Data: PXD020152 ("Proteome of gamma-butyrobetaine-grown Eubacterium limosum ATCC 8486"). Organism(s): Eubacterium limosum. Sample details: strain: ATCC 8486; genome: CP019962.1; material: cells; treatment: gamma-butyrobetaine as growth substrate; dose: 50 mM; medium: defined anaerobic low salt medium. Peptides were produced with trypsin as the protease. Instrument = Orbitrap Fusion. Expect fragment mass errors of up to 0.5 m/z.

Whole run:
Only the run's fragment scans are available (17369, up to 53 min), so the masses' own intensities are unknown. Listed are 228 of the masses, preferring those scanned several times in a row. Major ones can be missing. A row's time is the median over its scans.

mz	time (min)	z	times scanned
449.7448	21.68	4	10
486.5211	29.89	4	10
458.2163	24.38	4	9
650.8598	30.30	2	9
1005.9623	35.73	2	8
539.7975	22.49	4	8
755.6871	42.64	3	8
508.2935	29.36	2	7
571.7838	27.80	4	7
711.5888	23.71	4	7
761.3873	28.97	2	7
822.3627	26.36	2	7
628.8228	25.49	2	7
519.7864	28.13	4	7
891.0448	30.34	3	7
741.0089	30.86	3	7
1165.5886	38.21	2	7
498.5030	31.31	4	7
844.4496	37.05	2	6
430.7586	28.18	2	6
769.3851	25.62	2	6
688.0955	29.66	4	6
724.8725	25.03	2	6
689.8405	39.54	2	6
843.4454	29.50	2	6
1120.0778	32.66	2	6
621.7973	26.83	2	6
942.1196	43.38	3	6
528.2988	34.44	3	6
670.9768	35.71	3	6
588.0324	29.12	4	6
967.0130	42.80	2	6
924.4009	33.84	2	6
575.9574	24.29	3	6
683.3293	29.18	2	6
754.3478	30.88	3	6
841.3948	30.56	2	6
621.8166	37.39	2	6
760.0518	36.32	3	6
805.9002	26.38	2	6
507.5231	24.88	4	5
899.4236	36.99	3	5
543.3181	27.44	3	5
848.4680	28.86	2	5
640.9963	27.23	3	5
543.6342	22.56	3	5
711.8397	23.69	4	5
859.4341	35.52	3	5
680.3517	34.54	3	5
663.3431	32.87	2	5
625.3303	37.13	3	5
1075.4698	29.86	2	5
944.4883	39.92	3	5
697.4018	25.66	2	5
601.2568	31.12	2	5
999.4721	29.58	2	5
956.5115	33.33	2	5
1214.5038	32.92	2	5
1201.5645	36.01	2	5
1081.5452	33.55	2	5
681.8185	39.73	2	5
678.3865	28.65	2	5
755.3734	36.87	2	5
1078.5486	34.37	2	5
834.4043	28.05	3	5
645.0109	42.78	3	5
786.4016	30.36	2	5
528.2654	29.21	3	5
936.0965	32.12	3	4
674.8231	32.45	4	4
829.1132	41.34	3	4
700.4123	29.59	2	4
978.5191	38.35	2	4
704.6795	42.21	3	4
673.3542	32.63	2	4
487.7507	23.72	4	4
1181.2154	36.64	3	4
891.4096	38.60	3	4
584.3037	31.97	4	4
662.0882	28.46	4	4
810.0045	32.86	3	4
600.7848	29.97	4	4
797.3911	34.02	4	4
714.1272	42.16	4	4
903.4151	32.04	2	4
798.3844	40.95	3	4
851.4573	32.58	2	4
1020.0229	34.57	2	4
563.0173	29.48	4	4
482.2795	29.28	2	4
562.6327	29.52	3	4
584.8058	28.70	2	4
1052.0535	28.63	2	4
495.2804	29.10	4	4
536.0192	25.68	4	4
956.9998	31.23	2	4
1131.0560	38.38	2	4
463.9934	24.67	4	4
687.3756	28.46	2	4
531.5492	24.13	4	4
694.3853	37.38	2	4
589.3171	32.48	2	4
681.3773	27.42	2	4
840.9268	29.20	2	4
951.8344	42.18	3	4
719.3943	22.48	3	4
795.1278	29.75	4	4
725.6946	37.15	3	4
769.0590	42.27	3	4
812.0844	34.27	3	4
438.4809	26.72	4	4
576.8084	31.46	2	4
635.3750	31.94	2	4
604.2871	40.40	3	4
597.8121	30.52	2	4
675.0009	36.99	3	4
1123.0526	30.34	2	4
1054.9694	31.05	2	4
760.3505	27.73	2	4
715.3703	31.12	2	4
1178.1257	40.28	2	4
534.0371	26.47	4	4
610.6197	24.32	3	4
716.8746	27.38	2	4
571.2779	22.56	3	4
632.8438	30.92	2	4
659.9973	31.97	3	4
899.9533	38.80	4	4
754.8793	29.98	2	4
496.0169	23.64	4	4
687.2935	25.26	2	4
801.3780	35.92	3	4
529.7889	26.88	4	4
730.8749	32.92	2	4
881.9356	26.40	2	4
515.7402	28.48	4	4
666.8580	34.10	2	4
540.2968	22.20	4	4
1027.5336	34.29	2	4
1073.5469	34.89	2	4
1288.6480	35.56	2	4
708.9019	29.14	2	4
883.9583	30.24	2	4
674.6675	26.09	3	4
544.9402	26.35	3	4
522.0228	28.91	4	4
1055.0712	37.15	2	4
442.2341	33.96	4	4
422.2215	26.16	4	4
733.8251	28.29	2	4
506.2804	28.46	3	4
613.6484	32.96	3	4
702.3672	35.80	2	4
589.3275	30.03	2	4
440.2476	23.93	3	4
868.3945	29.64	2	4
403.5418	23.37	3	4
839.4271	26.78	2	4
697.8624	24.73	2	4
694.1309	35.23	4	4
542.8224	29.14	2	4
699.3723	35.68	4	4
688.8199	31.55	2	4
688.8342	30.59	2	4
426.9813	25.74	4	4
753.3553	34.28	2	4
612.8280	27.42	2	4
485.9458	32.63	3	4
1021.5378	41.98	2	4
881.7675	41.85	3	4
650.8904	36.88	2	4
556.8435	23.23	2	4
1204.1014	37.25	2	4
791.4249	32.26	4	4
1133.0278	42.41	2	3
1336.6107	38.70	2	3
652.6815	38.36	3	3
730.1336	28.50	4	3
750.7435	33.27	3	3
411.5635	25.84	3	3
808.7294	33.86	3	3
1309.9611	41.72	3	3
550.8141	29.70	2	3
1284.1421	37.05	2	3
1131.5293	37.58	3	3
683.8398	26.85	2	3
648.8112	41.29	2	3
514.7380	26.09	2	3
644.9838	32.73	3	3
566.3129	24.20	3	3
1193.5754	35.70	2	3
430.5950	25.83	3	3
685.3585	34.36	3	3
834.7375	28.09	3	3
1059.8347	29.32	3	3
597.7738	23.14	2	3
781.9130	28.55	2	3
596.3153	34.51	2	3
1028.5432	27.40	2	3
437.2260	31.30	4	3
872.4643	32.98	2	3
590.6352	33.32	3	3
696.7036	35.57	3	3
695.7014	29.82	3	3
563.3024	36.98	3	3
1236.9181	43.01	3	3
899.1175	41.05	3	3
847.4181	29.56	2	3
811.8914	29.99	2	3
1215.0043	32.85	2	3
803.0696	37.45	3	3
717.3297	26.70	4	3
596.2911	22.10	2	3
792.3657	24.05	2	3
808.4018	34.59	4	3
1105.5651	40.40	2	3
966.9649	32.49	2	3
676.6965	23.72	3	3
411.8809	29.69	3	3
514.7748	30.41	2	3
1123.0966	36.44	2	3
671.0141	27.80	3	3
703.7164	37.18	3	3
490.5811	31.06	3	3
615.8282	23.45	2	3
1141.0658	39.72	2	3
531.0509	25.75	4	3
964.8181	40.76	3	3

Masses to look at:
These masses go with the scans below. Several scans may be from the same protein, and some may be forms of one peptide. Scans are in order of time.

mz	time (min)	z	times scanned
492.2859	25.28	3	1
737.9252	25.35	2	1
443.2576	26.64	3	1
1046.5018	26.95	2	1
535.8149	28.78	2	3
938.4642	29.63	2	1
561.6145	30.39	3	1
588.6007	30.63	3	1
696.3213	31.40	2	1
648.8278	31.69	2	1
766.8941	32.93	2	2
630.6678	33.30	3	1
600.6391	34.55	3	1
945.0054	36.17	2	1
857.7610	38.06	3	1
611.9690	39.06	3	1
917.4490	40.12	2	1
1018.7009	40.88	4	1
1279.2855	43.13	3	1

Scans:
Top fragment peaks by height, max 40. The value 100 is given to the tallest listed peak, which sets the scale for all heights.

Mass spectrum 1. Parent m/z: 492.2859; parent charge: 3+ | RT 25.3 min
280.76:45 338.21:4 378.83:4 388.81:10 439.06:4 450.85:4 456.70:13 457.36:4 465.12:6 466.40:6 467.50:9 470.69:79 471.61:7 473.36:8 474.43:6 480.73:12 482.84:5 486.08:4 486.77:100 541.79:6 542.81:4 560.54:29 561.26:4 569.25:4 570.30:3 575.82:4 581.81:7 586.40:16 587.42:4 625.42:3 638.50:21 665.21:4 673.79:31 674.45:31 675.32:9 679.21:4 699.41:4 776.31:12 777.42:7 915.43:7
Best candidate: KALC[+57.0215]LITDSGLKR
ID confidence: 99%
Other contenders: -
Ion assignments: 280.76: y5^2, 673.79: y12^2, 560.54: y5, 638.50: y11^2, 586.40: b5, 776.31: y7, 388.81: y7^2, 915.43: b8, 581.81: y10^2, 777.42: y7 isotope, 699.41: b6, 587.42: b5 isotope, 338.21: y6^2, 569.25: b5-NH3

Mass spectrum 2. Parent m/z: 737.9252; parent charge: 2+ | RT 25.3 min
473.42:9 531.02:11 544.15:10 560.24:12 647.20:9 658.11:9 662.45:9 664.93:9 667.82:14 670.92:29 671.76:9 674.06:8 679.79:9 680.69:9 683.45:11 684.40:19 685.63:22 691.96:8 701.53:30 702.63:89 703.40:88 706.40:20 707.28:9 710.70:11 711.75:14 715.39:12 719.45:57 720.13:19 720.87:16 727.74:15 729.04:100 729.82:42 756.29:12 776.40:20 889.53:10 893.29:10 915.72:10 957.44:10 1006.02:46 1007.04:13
Best candidate: no reliable match

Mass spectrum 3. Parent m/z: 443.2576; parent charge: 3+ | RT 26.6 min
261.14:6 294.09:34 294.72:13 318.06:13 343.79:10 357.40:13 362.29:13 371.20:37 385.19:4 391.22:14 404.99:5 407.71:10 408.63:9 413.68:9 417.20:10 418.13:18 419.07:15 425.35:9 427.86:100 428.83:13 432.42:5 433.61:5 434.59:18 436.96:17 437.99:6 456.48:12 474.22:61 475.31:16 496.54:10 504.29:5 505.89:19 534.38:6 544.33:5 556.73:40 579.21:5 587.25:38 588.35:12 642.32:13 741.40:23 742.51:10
Best candidate: EKGIDVVIGVGGGK
ID confidence: 99%
Other contenders: -
Ion assignments: 427.86: b8^2, 474.22: y6, 587.25: y7, 371.20: b7^2, 294.09: y7^2, 741.40: b7, 505.89: b10^2, 475.31: y6 isotope, 362.29: b7-H2O^2, 642.32: b6, 318.06: y4, 456.48: b9^2, 588.35: y7 isotope, 417.20: y5, 343.79: y8^2, 742.51: b7 isotope, 261.14: y3, 534.38: b11^2

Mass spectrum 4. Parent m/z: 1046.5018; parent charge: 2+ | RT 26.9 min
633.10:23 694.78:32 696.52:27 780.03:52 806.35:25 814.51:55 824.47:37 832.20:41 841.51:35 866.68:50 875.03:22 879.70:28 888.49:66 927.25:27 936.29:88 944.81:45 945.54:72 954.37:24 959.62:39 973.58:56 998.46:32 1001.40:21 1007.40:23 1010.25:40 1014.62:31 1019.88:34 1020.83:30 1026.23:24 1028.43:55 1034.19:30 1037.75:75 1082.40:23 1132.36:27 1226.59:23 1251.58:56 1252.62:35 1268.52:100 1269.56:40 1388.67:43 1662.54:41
Best candidate: SSDEDGLHLQADQHELLGK
ID confidence: 99%
Other contenders: -
Ion assignments: 1268.52: b12, 1037.75: precursor-H2O^2, 888.49: b16^2, 1251.58: y11, 973.58: b18^2, 780.03: y14^2, 1388.67: y12, 1662.54: b15, 1010.25: y9, 1269.56: b12 isotope, 959.62: y17^2, 824.47: y7, 841.51: b8, 1252.62: y11 isotope, 694.78: y12^2, 696.52: y6, 806.35: y7-H2O, 954.37: b9, 1082.40: b10

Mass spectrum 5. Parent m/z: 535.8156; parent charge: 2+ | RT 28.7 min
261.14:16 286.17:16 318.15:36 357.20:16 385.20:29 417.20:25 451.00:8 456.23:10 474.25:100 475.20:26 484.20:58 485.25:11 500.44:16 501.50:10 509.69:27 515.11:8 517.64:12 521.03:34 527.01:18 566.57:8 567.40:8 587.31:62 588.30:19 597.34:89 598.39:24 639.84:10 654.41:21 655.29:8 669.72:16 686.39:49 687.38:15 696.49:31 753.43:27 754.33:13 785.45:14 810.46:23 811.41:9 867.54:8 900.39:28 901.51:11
Compared with scan 3, this peptide measures about 257.13 Da lighter. Recurring here: that scan's y3, y4, y5, y6 and y7. Moved by the same mass: that scan's b6 to 385.20 (b4 here), b7 to 484.20 (b5 here).
Best candidate: GIDVVIGVGGGK
ID confidence: 99%
Other contenders: -
Ion assignments: 474.25: y6, 597.34: b6, 587.31: y7, 484.20: b5, 686.39: y8, 318.15: y4, 385.20: b4, 900.39: y10, 753.43: b8, 475.20: y6 isotope, 417.20: y5, 598.39: b6 isotope, 810.46: b9, 654.41: b7, 588.30: y7 isotope, 527.01: precursor-H2O^2, 261.14: y3, 357.20: a4, 286.17: b3, 687.38: y8 isotope, 785.45: y9, 754.33: b8 isotope, 485.25: b5 isotope, 901.51: y10 isotope, 456.23: a5, 811.41: b9 isotope, 451.00: y10^2, 867.54: b10, 655.29: b7 isotope

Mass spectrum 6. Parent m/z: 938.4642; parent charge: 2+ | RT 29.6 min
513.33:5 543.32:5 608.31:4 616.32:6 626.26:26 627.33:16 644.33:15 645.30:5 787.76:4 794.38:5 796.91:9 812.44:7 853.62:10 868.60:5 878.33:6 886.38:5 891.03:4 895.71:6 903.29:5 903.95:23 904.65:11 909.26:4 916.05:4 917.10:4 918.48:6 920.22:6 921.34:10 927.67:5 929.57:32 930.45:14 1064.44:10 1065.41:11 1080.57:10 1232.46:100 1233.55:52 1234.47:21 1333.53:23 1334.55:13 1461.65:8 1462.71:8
Best candidate: no peptide assigned

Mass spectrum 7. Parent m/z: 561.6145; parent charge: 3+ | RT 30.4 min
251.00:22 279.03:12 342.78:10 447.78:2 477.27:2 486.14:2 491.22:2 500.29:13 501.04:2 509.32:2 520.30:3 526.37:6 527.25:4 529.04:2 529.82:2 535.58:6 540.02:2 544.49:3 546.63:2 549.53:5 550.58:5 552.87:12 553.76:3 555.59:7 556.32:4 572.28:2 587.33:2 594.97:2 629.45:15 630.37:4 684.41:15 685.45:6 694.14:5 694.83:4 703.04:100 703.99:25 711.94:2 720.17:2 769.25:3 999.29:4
Best candidate: DYFNSKDEPVDLIK
ID confidence: 99%
Other contenders: -
Ion assignments: 703.04: y12^2, 251.00: a2, 629.45: y11^2, 684.41: y6, 500.29: b8^2, 279.03: b2, 342.78: y6^2, 685.45: y6 isotope, 999.29: b8, 491.22: b8-H2O^2, 587.33: y5

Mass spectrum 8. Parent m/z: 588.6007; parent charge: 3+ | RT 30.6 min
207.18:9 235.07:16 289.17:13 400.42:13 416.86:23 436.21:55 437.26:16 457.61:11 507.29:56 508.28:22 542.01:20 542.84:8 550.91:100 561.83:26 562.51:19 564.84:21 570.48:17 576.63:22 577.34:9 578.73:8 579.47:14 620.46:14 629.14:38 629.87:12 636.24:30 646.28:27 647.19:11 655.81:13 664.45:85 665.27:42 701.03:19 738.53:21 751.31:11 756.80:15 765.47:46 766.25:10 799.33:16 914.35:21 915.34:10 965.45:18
Best candidate: SFEGSGVSVDYEAFNR
ID confidence: 99%
Other contenders: -
Ion assignments: 550.91: y9^2, 664.45: b7 or b13^2, 507.29: y4, 436.21: y3, 765.47: y14^2, 629.14: b12^2 or y11^2, 636.24: y5, 646.28: b7-H2O, 416.86: b9-H2O^2, 564.84: b11^2, 914.35: y7, 738.53: b14^2, 701.03: y13^2, 965.45: b10, 799.33: y6, 235.07: b2, 437.26: y3 isotope, 289.17: y2, 655.81: b13-H2O^2, 751.31: b8, 647.19: b7-H2O isotope, 915.34: y7 isotope, 207.18: a2

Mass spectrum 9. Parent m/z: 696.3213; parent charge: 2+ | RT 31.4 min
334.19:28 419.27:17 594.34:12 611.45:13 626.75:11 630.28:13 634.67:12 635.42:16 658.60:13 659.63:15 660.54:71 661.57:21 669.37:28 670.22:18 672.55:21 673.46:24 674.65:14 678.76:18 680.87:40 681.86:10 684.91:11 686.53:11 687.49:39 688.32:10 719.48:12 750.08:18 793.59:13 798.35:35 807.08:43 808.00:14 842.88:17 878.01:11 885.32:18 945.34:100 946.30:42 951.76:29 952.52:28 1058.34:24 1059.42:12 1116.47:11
Best candidate: IGYIFEDYDEK
ID confidence: 99%
Other contenders: -
Ion assignments: 945.34: y7, 946.30: y7 isotope, 687.49: precursor-H2O^2, 798.35: y6, 334.19: b3, 669.37: y5, 1058.34: y8, 419.27: a4, 611.45: y9^2, 1059.42: y8 isotope, 594.34: b5, 1116.47: b9

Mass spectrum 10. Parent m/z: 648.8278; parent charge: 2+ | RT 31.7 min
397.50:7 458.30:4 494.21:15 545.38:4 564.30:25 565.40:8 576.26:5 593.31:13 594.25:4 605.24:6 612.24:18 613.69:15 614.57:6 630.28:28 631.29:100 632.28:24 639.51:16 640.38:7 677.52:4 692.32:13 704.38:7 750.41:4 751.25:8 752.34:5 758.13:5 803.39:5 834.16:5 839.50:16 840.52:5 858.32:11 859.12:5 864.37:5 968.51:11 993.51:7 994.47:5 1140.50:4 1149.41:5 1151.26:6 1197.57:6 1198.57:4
Best candidate: VGGDEFVVFAEK
ID confidence: 99%
Other contenders: -
Ion assignments: 839.50: y7, 494.21: y4, 692.32: y6, 593.31: y5, 968.51: y8, 704.38: b7, 993.51: a10, 1197.57: y11, 605.24: b6, 576.26: y5-NH3, 840.52: y7 isotope, 803.39: b8, 458.30: b5, 1198.57: y11 isotope, 1140.50: y10, 594.25: y5 isotope

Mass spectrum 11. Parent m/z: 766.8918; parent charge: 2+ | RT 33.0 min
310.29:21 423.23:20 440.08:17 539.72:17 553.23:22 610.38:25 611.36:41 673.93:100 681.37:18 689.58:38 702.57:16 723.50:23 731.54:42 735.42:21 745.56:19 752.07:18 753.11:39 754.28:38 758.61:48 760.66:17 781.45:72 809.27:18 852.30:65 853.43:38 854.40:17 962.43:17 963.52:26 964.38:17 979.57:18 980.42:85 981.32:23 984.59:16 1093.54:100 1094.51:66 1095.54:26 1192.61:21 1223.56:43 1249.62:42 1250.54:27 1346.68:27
Best candidate: WPGVLQAGLGDEYK
ID confidence: 99%
Other contenders: -
Ion assignments: 673.93: y13^2, 1093.54: y10, 980.42: y9, 781.45: y7, 852.30: y8, 1223.56: b12, 1249.62: y12, 611.36: y5, 853.43: y8 isotope, 1250.54: y12 isotope, 1346.68: y13, 963.52: y9-NH3, 981.32: y9 isotope, 553.23: b5, 1192.61: y11, 310.29: y2, 735.42: b7-NH3, 423.23: b4-NH3, 979.57: b10, 809.27: b8, 681.37: b6, 964.38: y9-NH3 isotope, 440.08: b4, 962.43: y9-H2O or b10-NH3

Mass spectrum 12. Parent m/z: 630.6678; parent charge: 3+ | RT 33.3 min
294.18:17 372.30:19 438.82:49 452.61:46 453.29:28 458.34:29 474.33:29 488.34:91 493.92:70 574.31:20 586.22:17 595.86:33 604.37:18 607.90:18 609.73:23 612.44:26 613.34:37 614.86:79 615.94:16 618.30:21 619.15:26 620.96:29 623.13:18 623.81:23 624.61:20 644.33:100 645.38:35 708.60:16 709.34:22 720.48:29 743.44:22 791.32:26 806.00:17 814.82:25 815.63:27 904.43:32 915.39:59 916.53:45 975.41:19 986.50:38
Best candidate: YTVSPQDIAN[+0.9840]GVGILVDK
ID confidence: 98%
Other contenders: -
Ion assignments: 644.33: y6, 488.34: b9^2, 614.86: b12-H2O^2, 493.92: y10^2, 915.39: y9, 986.50: y10, 645.38: y6 isotope, 904.43: b8, 474.33: y4, 458.34: y9^2, 720.48: y14^2, 791.32: b7, 814.82: b16^2, 623.81: b12^2, 709.34: b14^2, 743.44: y7, 574.31: b11^2, 975.41: b9, 372.30: y7^2, 607.90: y12^2, 806.00: b16-H2O^2, 294.18: y5^2

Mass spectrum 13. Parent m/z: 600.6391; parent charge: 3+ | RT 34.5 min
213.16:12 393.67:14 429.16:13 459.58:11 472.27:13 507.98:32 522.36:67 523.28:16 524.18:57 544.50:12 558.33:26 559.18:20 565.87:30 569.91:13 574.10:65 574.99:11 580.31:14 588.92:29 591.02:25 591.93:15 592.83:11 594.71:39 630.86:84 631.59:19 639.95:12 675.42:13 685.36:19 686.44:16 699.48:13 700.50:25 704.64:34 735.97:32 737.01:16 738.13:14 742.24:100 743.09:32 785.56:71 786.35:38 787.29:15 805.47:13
Best candidate: LVVAGM[+15.9949]GDALATYFEAR
ID confidence: 90%
Other contenders: -
Ion assignments: 630.86: b13-H2O^2, 522.36: y4, 594.71: precursor-H2O^3, 704.64: b14-H2O^2, 507.98: b11^2, 558.33: b12^2, 700.50: y13-H2O^2, 685.36: y5, 523.28: y4 isotope, 472.27: b10^2, 213.16: b2, 639.95: b13^2

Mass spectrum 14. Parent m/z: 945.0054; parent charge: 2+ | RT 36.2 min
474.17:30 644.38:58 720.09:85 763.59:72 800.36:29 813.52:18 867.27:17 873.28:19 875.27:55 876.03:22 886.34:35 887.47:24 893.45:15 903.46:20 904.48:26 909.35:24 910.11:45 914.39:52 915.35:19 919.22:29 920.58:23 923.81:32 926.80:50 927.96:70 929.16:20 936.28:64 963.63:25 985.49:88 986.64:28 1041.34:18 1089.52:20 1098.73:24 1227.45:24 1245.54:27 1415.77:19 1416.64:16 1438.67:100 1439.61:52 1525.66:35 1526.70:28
Against scan 12, this peptide measures about 0.99 Da lighter. The peaks in common include that scan's b8, y4, y6 and y14^2.
Best candidate: YTVSPQDIANGVGILVDK
ID confidence: 90%
Other contenders: -
Ion assignments: 1438.67: y14, 985.49: y10, 720.09: y14^2, 763.59: y15^2, 936.28: precursor-H2O^2, 644.38: y6, 1439.61: y14 isotope, 914.39: y9, 886.34: b8-H2O, 1525.66: y15, 474.17: y4, 800.36: y8, 986.64: y10 isotope, 1526.70: y15 isotope, 1245.54: b12, 904.48: b8, 1227.45: b12-H2O, 887.47: b8-H2O isotope, 1098.73: y11, 1089.52: b10, 915.35: y9 isotope

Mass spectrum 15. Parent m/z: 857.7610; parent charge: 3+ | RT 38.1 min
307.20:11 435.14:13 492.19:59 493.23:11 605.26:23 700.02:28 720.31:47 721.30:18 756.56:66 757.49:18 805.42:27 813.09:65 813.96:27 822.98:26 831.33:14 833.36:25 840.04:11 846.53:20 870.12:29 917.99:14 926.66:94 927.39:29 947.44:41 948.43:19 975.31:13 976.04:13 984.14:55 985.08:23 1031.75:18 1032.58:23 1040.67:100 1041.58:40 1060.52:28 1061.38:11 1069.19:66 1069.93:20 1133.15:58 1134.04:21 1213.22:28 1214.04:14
Best candidate: DVLMEHPANVYELLNLDIGQC[+57.0215]K
ID confidence: 99%
Other contenders: -
Ion assignments: 1040.67: b18^2, 926.66: b16^2, 756.56: b13^2, 1069.19: b19^2, 813.09: b14^2, 492.19: y4, 1133.15: b20^2, 984.14: b17^2, 720.31: y6, 947.44: y8, 870.12: b15^2, 1213.22: b21^2, 700.02: b12^2, 1060.52: y9, 833.36: y7, 605.26: y5, 948.43: y8 isotope, 721.30: y6 isotope, 435.14: y3, 493.23: y4 isotope, 307.20: y2, 1061.38: y9 isotope, 840.04: y14^2

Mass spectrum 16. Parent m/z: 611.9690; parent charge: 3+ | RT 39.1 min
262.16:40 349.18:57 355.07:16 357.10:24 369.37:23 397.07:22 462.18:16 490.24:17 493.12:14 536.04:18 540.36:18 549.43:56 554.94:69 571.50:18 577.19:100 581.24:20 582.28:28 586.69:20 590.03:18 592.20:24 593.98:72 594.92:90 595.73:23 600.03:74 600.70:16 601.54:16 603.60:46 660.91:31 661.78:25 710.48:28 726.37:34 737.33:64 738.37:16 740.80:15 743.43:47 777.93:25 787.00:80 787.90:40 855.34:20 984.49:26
Best candidate: EN[+0.9840]GLVVLEEIC[+57.0215]DISSR
ID confidence: 95%
Other contenders: -
Ion assignments: 577.19: y5, 787.00: b14^2, 554.94: y9^2, 737.33: y6, 349.18: y3, 549.43: b10^2, 743.43: b13^2, 262.16: y2, 726.37: b7, 660.91: y11^2, 710.48: y12^2, 984.49: b9, 777.93: b14-H2O^2, 369.37: y6^2, 855.34: b8, 540.36: b10-H2O^2, 490.24: y8^2, 462.18: y4, 738.37: y6 isotope, 493.12: b9^2

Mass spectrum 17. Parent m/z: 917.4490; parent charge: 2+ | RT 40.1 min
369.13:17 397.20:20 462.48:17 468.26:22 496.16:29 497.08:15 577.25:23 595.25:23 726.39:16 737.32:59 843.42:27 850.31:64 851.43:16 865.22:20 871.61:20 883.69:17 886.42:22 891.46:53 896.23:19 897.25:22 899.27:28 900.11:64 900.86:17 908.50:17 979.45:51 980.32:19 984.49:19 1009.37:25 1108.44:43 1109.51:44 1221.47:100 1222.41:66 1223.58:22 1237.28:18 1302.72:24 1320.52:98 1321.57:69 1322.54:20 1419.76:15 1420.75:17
Same neutral mass as scan 16, at another charge. Recurring here: that scan's b7, b9, y5 and y6.
Best candidate: EN[+0.9840]GLVVLEEIC[+57.0215]DISSR
ID confidence: 95%
Other contenders: -
Ion assignments: 1221.47: y10, 1320.52: y11, 1321.57: y11 isotope, 1222.41: y10 isotope, 850.31: y7, 737.32: y6, 979.45: y8, 1108.44: y9, 496.16: b5-H2O, 577.25: y5, 595.25: b6-H2O, 397.20: b4-H2O, 980.32: y8 isotope, 984.49: b9, 908.50: precursor-H2O^2, 726.39: b7, 851.43: y7 isotope, 1419.76: y12

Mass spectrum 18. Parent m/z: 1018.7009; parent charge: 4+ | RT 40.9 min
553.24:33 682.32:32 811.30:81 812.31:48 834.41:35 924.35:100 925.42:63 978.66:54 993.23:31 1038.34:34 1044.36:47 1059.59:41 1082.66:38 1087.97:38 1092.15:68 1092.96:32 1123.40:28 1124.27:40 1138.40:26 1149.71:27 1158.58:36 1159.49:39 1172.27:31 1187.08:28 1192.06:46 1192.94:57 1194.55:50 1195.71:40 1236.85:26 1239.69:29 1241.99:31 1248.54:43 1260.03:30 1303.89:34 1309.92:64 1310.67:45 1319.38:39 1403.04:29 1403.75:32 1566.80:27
Best candidate: AC[+57.0215]EASNASTC[+57.0215]AAGTTTMAAQNLAELC[+57.0215]YDTLIEEGFMAK
ID confidence: 90%
Other contenders: -
Ion assignments: 924.35: y8, 811.30: y7, 1092.15: b22^2, 1309.92: y23^2, 925.42: y8 isotope, 978.66: b20^2, 1194.55: b12 or y21^2, 812.31: y7 isotope, 1192.06: b24^2, 1248.54: b25^2, 1158.58: y20^2, 553.24: y5, 682.32: y6, 1260.03: y22^2, 1239.69: b25-H2O^2, 1123.40: b11, 1149.71: y20-H2O^2, 1138.40: y10

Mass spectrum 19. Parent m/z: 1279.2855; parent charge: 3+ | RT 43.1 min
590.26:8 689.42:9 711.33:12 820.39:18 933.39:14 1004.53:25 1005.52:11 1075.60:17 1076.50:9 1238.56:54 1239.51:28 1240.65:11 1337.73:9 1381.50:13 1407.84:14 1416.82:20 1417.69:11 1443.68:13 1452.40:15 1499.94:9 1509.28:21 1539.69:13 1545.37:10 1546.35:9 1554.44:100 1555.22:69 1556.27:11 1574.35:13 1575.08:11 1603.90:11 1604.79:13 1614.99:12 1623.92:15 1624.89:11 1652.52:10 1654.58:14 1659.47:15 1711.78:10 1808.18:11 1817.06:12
Best candidate: AVAEASTVPDESIHNMPFEVTADSVYAAIMVADSLGK
ID confidence: 90%
Other contenders: -
Ion assignments: 1554.44: y29^2, 1238.56: y12, 1239.51: y12 isotope, 1004.53: y10, 1416.82: b27^2, 820.39: y8, 1075.60: y11, 1659.47: b32^2, 1452.40: b28^2, 1623.92: b31^2, 933.39: y9, 1654.58: y31^2, 1574.35: b30^2, 1381.50: b26^2, 1539.69: y15, 711.33: b8-H2O, 1817.06: b35^2, 1603.90: y30^2, 1005.52: y10 isotope, 1711.78: y17, 1545.37: y29-H2O^2, 689.42: y7, 1076.50: y11 isotope, 1337.73: y13, 590.26: y6

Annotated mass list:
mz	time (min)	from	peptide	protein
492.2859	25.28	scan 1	KALC[+57.0215]LITDSGLKR	Glycerol dehydrogenase (A0ABT5UKZ9)
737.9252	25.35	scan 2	unknown	-
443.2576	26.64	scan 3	EKGIDVVIGVGGGK	Glycerol dehydrogenase (A0ABT5UKZ9)
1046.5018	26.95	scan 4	SSDEDGLHLQADQHELLGK	Arylesterase (A0AAC9W4W8)
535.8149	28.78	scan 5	GIDVVIGVGGGK	Glycerol dehydrogenase (A0ABT5UKZ9)
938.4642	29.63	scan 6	unknown	-
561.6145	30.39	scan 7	DYFNSKDEPVDLIK	hisG
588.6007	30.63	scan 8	SFEGSGVSVDYEAFNR	Glycerol dehydrogenase (A0ABT5UKZ9)
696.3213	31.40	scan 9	IGYIFEDYDEK	hisG
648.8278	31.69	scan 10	VGGDEFVVFAEK	GGDEF domain-containing protein (A0AAC9QWP2)
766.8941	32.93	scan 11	WPGVLQAGLGDEYK	Arylesterase (A0AAC9W4W8)
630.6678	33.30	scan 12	YTVSPQDIAN[+0.9840]GVGILVDK	Arylesterase (A0AAC9W4W8)
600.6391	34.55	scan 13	LVVAGM[+15.9949]GDALATYFEAR	Glycerol dehydrogenase (A0ABT5UKZ9)
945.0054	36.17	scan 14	YTVSPQDIANGVGILVDK	Arylesterase (A0AAC9W4W8)
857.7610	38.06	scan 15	DVLMEHPANVYELLNLDIGQC[+57.0215]K	hisG
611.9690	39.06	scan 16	EN[+0.9840]GLVVLEEIC[+57.0215]DISSR	hisG
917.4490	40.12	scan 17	EN[+0.9840]GLVVLEEIC[+57.0215]DISSR	hisG
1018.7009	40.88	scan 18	AC[+57.0215]EASNASTC[+57.0215]AAGTTTMAAQNLAELC[+57.0215]YDTLIEEGFMAK	Glycerol dehydrogenase (A0ABT5UKZ9)
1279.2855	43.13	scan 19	AVAEASTVPDESIHNMPFEVTADSVYAAIMVADSLGK	Glycerol dehydrogenase (A0ABT5UKZ9)

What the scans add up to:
- Scans 1, 3, 5, 8, 13, 18 and 19: 7 peptides of Glycerol dehydrogenase (PTZ04_04905, A0ABT5UKZ9). These scans cover residues 31-43, 51-66, 82-95, 164-218 and 324-360 of its 364 residues.
- Scans 4, 11, 12 and 14: 3 peptides of Arylesterase (B2M23_19330, A0AAC9W4W8). These scans cover residues 35-48, 101-118 and 186-204 of its 215 residues.
- Scans 7, 9, 15, 16 and 17: 4 peptides of ATP phosphoribosyltransferase (hisG, A0AAC9QSL6). These scans cover residues 23-33, 73-94, 123-136 and 165-180 of its 209 residues.